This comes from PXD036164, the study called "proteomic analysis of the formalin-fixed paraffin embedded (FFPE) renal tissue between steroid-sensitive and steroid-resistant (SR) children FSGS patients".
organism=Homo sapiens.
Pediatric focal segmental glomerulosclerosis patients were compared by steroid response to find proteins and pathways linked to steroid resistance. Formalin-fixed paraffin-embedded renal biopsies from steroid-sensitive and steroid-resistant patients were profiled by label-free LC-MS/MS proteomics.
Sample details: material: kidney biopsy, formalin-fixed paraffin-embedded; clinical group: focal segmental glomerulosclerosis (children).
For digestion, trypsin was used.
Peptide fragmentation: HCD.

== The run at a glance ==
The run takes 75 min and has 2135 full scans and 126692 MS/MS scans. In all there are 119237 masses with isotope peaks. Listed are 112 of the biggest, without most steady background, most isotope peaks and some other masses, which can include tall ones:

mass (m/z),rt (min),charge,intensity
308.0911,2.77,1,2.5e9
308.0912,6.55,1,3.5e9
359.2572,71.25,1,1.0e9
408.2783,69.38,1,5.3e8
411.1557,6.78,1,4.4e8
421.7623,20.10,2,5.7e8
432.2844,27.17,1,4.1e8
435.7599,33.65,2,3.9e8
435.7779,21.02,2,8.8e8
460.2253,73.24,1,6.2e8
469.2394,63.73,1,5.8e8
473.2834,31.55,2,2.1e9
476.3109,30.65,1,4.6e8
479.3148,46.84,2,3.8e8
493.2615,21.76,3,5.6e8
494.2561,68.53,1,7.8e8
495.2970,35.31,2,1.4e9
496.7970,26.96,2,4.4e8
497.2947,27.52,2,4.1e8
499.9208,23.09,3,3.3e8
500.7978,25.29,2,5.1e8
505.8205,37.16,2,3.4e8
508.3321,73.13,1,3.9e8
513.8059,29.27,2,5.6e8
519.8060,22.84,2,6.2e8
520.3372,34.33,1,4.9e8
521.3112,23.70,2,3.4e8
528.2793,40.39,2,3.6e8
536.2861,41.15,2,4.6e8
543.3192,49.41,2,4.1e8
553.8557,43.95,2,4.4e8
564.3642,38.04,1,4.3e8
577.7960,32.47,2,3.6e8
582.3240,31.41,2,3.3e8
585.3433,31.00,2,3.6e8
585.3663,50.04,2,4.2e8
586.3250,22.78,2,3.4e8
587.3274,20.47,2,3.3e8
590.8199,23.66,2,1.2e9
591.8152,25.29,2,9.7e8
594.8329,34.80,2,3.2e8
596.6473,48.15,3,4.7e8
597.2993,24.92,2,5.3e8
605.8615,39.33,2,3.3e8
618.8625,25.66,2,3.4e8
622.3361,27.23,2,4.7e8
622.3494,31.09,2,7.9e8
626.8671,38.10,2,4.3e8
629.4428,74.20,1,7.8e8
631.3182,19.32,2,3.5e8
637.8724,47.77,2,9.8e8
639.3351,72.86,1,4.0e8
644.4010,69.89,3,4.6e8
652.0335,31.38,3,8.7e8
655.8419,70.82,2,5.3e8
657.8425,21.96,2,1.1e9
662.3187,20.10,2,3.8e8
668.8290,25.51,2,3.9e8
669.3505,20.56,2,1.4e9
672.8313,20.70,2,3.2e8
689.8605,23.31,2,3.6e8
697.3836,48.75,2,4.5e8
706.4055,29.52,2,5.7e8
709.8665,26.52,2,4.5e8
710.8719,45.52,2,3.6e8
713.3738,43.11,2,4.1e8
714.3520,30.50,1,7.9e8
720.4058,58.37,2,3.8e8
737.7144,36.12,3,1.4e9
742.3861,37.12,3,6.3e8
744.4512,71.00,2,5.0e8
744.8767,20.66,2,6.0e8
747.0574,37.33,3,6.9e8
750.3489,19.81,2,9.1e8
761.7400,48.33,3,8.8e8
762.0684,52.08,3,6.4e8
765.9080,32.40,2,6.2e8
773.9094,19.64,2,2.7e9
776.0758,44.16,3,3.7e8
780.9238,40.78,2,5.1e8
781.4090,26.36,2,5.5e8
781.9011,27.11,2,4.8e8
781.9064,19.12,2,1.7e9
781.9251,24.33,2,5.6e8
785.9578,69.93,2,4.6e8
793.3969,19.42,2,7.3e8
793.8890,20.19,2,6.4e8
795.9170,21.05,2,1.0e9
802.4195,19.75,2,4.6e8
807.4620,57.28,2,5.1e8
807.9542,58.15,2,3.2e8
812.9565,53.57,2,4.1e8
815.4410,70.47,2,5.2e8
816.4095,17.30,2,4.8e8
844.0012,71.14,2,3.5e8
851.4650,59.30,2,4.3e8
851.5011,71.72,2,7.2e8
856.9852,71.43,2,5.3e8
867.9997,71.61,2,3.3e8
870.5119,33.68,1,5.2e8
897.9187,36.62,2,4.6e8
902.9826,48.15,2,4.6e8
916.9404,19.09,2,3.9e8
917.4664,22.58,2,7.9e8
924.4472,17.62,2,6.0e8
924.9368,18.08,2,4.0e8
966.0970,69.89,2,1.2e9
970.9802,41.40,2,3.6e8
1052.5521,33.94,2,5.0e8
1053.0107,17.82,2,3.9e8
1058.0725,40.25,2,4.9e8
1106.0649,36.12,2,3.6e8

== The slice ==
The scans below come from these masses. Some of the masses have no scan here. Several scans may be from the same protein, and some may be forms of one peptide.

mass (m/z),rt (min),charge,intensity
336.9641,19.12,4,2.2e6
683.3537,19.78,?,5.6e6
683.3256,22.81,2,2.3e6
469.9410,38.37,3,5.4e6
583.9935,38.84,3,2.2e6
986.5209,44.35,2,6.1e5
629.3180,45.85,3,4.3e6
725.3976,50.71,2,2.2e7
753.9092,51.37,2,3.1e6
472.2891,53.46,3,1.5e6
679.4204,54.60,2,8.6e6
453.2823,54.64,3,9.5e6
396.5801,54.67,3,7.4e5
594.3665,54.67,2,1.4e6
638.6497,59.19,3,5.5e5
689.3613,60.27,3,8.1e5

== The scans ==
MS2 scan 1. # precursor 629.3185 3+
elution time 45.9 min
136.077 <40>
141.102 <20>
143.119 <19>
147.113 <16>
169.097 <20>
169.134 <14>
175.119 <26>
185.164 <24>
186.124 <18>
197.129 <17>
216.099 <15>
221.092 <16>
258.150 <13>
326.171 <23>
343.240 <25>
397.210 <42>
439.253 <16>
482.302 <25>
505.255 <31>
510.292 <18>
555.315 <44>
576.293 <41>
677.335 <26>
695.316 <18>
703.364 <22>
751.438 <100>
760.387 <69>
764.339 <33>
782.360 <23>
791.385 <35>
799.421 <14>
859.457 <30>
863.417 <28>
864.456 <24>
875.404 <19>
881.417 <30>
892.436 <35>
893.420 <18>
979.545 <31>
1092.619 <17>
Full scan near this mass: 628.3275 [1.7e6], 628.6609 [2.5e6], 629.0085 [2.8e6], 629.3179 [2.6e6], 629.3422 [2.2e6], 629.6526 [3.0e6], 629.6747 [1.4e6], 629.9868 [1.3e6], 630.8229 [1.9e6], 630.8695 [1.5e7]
Top hit: HIEWESVLTNTAGC(cam)LR, 0.99
From: Catenin delta-1 (CTNND1, O60716)
Peak labels: y1 = 175.119 | y4 = 505.255 | y5 = 576.293 | y6 = 677.335 | y7 = 791.385 | y8 = 892.436 | b5 = 695.316 | b7 = 881.417 | y8-NH3 = 875.404 | b6-H2O = 764.339
Probable co-eluting peptide: LSVEEAVAAGVVGGEIQEK [z=3] - y1 = 147.113 | y6 = 703.364 | y7 = 760.387 | b8 = 799.421 | y8 = 859.457

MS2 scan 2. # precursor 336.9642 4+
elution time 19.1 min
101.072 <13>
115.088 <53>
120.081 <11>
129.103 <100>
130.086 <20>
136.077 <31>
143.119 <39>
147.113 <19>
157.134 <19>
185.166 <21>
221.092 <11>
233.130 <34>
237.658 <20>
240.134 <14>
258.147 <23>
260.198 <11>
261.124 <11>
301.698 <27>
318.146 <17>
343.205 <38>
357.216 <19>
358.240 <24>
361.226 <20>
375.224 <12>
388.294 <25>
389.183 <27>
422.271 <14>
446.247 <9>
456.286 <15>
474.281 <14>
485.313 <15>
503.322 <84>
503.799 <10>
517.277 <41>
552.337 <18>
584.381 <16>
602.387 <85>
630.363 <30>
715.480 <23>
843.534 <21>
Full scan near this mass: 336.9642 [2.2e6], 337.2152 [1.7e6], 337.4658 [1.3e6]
Top hit: LKPYGALVDK(me)VK, 0.60 or something else, 0.40
From: Collagen alpha-1(VI) chain (COL6A1, P12109), if the peptide is right
Peak labels: y1 = 147.113 | y3 = 388.294 | y4 = 503.322 | y5 = 602.387 | y5^2 = 301.698 | y6 = 715.480 | y6^2 = 358.240 | y8 = 843.534 | y8^2 = 422.271 | y9^2 = 503.799 | y10^2 = 552.337 | b6 = 630.363 | y1-H2O = 129.103 | y1-NH3 = 130.086 | y4-H2O = 485.313 | y5-H2O = 584.381 | int. YG = 221.092 | int. PY-CO = 233.130 | int. DK(me) = 258.147 | int. PY = 261.124 | int. PYG = 318.146 | int. VDK(me) = 357.216 | int. PYGA = 389.183 | int. VDK(me)V = 456.286 | imm(Y) = 136.077

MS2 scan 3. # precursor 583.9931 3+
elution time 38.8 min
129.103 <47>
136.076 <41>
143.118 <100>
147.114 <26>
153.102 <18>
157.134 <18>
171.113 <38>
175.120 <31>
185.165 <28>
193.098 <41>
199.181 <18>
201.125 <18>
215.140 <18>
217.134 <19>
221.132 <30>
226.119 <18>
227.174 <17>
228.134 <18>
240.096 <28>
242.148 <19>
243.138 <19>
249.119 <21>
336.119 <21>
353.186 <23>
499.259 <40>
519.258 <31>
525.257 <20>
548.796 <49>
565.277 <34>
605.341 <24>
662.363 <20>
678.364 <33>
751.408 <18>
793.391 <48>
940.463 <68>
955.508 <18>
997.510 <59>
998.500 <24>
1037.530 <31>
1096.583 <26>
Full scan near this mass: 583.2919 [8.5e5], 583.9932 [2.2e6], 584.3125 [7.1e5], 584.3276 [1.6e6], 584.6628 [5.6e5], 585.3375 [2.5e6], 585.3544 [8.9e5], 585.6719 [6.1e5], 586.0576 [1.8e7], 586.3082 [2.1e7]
Top hit: GLEQLLVGGSHLK(fo)ENK, 0.35 or something else, 0.65
From: Collagen alpha-1(VI) chain (COL6A1, P12109), if the peptide is right
Peak labels: y1 = 147.114 | y9 = 997.510 | y9^2 = 499.259 | y10 = 1096.583 | y10^2 = 548.796 | y11^2 = 605.341 | b2 = 171.113 | y1-H2O = 129.103 | b2-H2O = 153.102 | a2 = 143.118

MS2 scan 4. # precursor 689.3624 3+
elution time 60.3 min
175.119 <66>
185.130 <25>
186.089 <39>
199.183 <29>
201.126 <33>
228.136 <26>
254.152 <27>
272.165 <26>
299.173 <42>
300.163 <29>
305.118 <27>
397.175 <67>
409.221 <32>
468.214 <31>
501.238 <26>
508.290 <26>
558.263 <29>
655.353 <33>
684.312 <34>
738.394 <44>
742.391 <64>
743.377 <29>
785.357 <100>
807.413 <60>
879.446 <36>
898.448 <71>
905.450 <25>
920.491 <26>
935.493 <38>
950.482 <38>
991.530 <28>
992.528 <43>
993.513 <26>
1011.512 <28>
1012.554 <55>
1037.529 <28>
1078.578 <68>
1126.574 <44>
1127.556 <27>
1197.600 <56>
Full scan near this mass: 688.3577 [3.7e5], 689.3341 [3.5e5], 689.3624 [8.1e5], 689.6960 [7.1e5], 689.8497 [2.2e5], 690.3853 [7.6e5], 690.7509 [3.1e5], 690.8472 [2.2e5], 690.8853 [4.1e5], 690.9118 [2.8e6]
Top hit: QEK(fo)ALSAIADLLTNEHER, 0.20 or (fo)-QEKALSAIADLLTNEHER, 0.15 or something else, 0.65
The fragments leave the site open.
From: Catenin delta-1 (CTNND1, O60716), if the peptide is right
Peak labels, assuming the first: y1 = 175.119 | y5 = 684.312 | y6 = 785.357 | y7 = 898.448 | y8 = 1011.512 | y9 = 1126.574 | y10 = 1197.600 | y8-H2O = 993.513 | b3-NH3 = 397.175 | b4-NH3 = 468.214 | b7-H2O = 738.394 | b10-H2O = 1037.529

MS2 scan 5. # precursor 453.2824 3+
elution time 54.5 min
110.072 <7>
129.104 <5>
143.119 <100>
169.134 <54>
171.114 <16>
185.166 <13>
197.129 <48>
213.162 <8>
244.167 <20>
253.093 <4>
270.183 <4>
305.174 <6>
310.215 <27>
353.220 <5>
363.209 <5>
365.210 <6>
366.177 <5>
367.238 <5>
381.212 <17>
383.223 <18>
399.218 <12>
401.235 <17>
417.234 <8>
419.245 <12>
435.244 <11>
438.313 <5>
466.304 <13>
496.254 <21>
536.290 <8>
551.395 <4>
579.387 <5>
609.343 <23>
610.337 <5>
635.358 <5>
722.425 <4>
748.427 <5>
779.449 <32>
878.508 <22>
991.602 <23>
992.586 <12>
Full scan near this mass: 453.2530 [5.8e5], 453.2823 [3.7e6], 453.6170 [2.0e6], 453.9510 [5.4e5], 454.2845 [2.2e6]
Top hit: GIPVLVGLLDHPK, 0.99
From: Catenin delta-1 (CTNND1, O60716)
Peak labels: y2 = 244.167 | y4 = 496.254 | y5 = 609.343 | y5^2 = 305.174 | y6 = 722.425 | y7 = 779.449 | y8 = 878.508 | y9 = 991.602 | b2 = 171.114 | b4 = 367.238 | b6 = 579.387 | y1-H2O = 129.104 | a2 = 143.119 | a6 = 551.395 | int. PV-CO = 169.134 | int. VL-CO = 185.166 | int. PV = 197.129 | int. VL = 213.162 | int. DH = 253.093 | int. LVG = 270.183 | int. IPV = 310.215 | int. LDH = 366.177 | int. PVLVG = 466.304 | imm(H) = 110.072

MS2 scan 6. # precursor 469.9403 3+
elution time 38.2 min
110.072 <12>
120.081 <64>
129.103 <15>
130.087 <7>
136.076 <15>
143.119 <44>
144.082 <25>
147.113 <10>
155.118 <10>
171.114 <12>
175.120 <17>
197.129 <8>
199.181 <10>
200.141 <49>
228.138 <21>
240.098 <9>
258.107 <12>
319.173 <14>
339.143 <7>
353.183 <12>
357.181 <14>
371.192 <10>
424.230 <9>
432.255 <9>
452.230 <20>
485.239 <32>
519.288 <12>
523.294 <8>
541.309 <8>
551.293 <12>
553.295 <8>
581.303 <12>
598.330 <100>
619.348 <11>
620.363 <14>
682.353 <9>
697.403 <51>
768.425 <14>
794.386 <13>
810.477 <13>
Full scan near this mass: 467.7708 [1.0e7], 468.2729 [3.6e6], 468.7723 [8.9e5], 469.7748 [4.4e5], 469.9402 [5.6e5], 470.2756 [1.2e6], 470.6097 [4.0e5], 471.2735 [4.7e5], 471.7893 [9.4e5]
Top hit: (cam)-GLEQLLVGGSHLK, 0.70 or GLE(cam)QLLVGGSHLK, 0.20
The fragments leave the site open.
From: Collagen alpha-1(VI) chain (COL6A1, P12109)
Peak labels, assuming the first: y1 = 147.113 | y5 = 541.309 | y7 = 697.403 | b2 = 228.138 | b3 = 357.181 | b4 = 485.239 | b5 = 598.330 | b7 = 810.477 | y1-H2O = 129.103 | y1-NH3 = 130.087 | y5-H2O = 523.294 | b5-NH3 = 581.303 | a2 = 200.141 | int. GGSH = 339.143 | int. LEQ-H2O = 353.183 | int. LEQ = 371.192 | imm(H) = 110.072

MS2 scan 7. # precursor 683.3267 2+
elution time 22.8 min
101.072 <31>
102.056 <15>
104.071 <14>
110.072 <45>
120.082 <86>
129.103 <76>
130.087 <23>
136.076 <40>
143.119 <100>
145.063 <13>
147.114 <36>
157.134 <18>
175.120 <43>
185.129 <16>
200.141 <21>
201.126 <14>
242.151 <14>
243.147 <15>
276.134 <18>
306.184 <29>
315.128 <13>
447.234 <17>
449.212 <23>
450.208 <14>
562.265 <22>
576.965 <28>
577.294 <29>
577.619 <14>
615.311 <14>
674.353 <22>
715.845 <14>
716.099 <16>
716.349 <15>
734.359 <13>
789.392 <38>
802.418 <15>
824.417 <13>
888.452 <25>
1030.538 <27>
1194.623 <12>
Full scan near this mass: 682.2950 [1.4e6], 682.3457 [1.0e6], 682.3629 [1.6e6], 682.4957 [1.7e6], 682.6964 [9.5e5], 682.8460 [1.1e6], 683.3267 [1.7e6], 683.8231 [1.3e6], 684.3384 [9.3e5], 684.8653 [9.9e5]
Top hit: SDFQVNLN(deam)NASR, 0.40 or SDFQVN(deam)LNNASR, 0.20 or something else, 0.40
The fragments leave the site open.
From: Catenin delta-1 (CTNND1, O60716), if the peptide is right
Peak labels, assuming the first: y1 = 175.120 | y4 = 447.234 | y5 = 562.265 | y7 = 789.392 | y8 = 888.452 | imm(Q) = 101.072 | imm(F) = 120.082

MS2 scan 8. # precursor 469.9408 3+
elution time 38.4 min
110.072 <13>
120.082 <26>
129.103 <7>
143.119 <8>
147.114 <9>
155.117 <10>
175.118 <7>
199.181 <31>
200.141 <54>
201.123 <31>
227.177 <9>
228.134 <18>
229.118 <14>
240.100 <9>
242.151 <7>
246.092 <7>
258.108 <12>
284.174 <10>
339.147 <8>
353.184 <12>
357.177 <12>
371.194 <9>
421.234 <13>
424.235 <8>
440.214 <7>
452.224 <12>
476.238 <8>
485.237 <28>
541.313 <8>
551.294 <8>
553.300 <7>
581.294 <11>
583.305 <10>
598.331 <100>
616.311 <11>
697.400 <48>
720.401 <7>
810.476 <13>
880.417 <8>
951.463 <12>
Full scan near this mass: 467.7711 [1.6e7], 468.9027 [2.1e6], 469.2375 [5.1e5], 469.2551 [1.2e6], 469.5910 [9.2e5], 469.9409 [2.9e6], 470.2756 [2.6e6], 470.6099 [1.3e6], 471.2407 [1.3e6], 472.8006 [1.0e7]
Top hit: (cam)-GLEQLLVGGSHLK, 0.75 or something else, 0.25
From: Collagen alpha-1(VI) chain (COL6A1, P12109), if the peptide is right
Peak labels: y1 = 147.114 | y5 = 541.313 | y7 = 697.400 | b2 = 228.134 | b3 = 357.177 | b4 = 485.237 | b5 = 598.331 | b7 = 810.476 | y1-H2O = 129.103 | b5-NH3 = 581.294 | a2 = 200.141 | int. LL-CO = 199.181 | int. LL = 227.177 | int. EQ-H2O = 240.100 | int. QL = 242.151 | int. EQ = 258.108 | int. LEQ-H2O = 353.184 | int. LEQ = 371.194 | imm(H) = 110.072

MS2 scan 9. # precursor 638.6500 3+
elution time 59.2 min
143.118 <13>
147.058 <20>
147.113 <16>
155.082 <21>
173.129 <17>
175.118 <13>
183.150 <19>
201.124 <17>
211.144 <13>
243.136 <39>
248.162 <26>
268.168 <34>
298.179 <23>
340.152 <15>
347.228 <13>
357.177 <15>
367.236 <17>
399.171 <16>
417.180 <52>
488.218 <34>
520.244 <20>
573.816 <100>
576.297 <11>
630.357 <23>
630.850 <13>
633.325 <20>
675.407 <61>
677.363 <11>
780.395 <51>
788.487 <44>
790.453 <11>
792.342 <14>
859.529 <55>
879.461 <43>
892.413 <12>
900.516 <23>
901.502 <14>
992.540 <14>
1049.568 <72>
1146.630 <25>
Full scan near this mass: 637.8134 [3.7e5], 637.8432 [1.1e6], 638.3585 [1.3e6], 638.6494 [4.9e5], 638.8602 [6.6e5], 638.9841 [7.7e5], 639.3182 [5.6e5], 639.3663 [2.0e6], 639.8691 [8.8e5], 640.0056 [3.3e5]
Top hit: unknown

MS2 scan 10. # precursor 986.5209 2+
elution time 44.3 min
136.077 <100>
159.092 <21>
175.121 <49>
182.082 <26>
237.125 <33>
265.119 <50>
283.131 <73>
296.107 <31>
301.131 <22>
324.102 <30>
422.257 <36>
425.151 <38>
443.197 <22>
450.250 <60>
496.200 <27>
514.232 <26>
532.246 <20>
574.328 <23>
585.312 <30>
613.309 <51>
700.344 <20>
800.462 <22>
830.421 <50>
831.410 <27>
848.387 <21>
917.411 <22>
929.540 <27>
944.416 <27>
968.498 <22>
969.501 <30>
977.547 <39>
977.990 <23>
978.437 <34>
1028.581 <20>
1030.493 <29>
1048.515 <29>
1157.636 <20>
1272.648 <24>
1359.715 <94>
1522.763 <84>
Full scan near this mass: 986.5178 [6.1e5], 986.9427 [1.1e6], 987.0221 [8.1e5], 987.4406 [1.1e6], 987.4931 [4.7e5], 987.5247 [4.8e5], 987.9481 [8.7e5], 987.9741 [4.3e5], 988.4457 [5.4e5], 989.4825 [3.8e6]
Top hit: AGALHYSDEVEIIQGLTR, 0.99
From: Collagen alpha-1(VI) chain (COL6A1, P12109)
Peak labels: y1 = 175.121 | y5 = 574.328 | y8 = 929.540 | y10 = 1157.636 | y12 = 1359.715 | y13 = 1522.763 | y14^2 = 830.421 | b5 = 450.250 | b6 = 613.309 | b7 = 700.344 | b9 = 944.416 | a6 = 585.312 | precursor-NH3^2 = 977.990 | int. HY = 301.131 | imm(Y) = 136.077

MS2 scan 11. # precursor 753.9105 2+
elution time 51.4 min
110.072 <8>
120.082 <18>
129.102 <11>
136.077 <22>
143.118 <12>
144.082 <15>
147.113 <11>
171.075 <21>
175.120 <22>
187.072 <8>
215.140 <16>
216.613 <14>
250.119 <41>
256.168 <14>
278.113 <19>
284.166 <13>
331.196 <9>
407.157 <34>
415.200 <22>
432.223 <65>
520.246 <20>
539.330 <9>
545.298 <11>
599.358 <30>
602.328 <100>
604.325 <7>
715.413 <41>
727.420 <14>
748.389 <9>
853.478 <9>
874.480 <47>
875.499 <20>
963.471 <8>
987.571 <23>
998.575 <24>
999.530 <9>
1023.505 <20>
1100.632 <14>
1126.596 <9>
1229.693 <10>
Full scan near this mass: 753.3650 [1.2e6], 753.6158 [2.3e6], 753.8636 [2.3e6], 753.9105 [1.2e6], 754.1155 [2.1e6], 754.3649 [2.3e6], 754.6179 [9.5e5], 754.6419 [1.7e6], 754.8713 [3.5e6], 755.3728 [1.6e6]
Top hit: (cam)-GYELLFQPEVVR, 0.65 or something else, 0.35
From: Catenin delta-1 (CTNND1, O60716), if the peptide is right
Peak labels: y1 = 175.120 | y5 = 599.358 | y6 = 727.420 | y7 = 874.480 | y8 = 987.571 | y9 = 1100.632 | y10 = 1229.693 | b2 = 278.113 | b3 = 407.157 | b4 = 520.246 | a2 = 250.119 | imm(F) = 120.082 | imm(Y) = 136.077

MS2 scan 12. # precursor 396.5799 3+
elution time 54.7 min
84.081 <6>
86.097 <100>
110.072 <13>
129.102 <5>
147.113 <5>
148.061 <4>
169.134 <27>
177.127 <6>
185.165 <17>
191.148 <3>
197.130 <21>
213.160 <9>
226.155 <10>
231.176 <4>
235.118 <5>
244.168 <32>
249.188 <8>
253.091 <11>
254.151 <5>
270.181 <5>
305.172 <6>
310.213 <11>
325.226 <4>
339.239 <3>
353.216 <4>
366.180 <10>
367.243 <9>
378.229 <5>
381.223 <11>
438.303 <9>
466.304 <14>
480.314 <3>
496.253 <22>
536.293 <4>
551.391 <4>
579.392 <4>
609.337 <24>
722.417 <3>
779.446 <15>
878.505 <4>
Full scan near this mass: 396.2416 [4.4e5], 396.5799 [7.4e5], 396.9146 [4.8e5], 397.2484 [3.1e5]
Compared with scan 5, the neutral mass is about 170.11 Da lighter. Shared peaks include that scan's y2, y4, y5, y5^2, y6, y7 and y8. Shifted by that mass: that scan's b4 to 197.130 (b2 here).
Top hit: PVLVGLLDHPK, 0.99
From: Catenin delta-1 (CTNND1, O60716)
Peak labels: y1 = 147.113 | y2 = 244.168 | y3 = 381.223 | y4 = 496.253 | y5 = 609.337 | y5^2 = 305.172 | y6 = 722.417 | y7 = 779.446 | y8 = 878.505 | b2 = 197.130 | b3 = 310.213 | b5 = 466.304 | b6 = 579.392 | y1-H2O = 129.102 | y2-H2O = 226.155 | a2 = 169.134 | a6 = 551.391 | int. VL-CO = 185.165 | int. VL = 213.160 | int. HP = 235.118 | int. LVG = 270.181 | int. LDH = 366.180 | imm(K-NH3) = 84.081 | imm(L/I) = 86.097 | imm(H) = 110.072

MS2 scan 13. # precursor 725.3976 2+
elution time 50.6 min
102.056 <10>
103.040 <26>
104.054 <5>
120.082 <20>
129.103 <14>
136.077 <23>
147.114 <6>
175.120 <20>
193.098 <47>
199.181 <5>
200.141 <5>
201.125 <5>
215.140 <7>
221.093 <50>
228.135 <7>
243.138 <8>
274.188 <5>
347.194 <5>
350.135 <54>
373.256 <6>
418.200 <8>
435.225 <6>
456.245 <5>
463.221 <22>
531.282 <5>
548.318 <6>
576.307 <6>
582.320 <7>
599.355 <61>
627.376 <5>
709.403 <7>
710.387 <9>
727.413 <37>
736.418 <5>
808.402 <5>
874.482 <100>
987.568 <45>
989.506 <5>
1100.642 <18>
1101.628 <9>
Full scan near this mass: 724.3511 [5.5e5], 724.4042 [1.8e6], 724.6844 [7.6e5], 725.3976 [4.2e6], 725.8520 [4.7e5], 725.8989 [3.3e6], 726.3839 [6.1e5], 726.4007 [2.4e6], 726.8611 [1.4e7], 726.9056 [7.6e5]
Top hit: GYELLFQPEVVR, 0.99
From: Catenin delta-1 (CTNND1, O60716)
Peak labels: y1 = 175.120 | y2 = 274.188 | y3 = 373.256 | y5 = 599.355 | y6 = 727.413 | y7 = 874.482 | y8 = 987.568 | y9 = 1100.642 | b2 = 221.093 | b3 = 350.135 | b4 = 463.221 | b5 = 576.307 | y5-NH3 = 582.320 | y6-H2O = 709.403 | y6-NH3 = 710.387 | a2 = 193.098 | a4 = 435.225 | imm(E) = 102.056 | imm(F) = 120.082 | imm(Y) = 136.077

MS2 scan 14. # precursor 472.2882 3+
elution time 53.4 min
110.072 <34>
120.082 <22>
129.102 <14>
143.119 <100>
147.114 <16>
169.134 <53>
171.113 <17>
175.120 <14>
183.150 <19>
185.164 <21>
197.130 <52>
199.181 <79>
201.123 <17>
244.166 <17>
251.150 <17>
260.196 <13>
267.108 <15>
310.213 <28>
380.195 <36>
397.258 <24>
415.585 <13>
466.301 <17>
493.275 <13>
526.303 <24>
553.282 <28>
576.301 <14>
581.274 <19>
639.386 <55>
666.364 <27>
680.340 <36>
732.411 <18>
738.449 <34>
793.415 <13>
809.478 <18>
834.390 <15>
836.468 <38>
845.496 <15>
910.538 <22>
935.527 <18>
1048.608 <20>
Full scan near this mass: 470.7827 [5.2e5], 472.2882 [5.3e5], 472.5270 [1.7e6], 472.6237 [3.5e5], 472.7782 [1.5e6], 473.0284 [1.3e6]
Against scan 5, this peptide measures about 57.02 Da heavier. The peaks in common include that scan's b2 and y2. Moved by the same mass: scan 5's y4 to 553.282, y5 to 666.364, y7 to 836.468, y8 to 935.527, y9 to 1048.608.
Top hit: GIPVLVGLLDH(cam)PK, 0.70 or GIPVLVGLLD(cam)HPK, 0.05 or something else, 0.25
The fragments leave the site open.
From: Catenin delta-1 (CTNND1, O60716), if the peptide is right
Peak labels, assuming the first: y1 = 147.114 | y2 = 244.166 | y4 = 553.282 | y5 = 666.364 | y7 = 836.468 | y8 = 935.527 | y9 = 1048.608 | y11^3 = 415.585 | b2 = 171.113 | y1-H2O = 129.102 | a2 = 143.119 | int. IPV = 310.213 | int. PVLVG = 466.301 | imm(H) = 110.072

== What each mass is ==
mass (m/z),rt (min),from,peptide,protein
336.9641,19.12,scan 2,LKPYGALVDK(me)VK (uncertain),"COL6A1, if the peptide is right"
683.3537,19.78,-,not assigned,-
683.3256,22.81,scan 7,SDFQVNLN(deam)NASR (only a guess),"CTNND1, if the peptide is right"
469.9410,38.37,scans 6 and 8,(cam)-GLEQLLVGGSHLK (uncertain),"COL6A1, if the peptide is right"
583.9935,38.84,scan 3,GLEQLLVGGSHLK(fo)ENK (only a guess),"COL6A1, if the peptide is right"
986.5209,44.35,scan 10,AGALHYSDEVEIIQGLTR,COL6A1
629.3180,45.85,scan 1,HIEWESVLTNTAGC(cam)LR,CTNND1
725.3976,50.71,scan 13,GYELLFQPEVVR,CTNND1
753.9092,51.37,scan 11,(cam)-GYELLFQPEVVR (uncertain),"CTNND1, if the peptide is right"
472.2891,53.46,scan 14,GIPVLVGLLDH(cam)PK (uncertain),"CTNND1, if the peptide is right"
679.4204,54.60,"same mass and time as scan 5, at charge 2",GIPVLVGLLDHPK,CTNND1
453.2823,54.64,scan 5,GIPVLVGLLDHPK,CTNND1
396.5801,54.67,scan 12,PVLVGLLDHPK,CTNND1
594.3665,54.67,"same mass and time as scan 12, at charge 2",PVLVGLLDHPK,CTNND1
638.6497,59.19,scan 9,not assigned,-
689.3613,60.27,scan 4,QEK(fo)ALSAIADLLTNEHER (only a guess),"CTNND1, if the peptide is right"

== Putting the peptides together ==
- Scans 1, 5, 12 and 13: 4 peptides of Catenin delta-1 (CTNND1, O60716). These scans cover residues 409-421, 520-535 and 655-666 of its 968 residues. Scans 4, 7, 11 and 14 may belong here too.
- Scans 6 and 10: 2 peptides of Collagen alpha-1(VI) chain (COL6A1, P12109). These scans cover residues 88-105 and 136-148 of its 1028 residues. Scans 2, 3 and 8 may belong here too.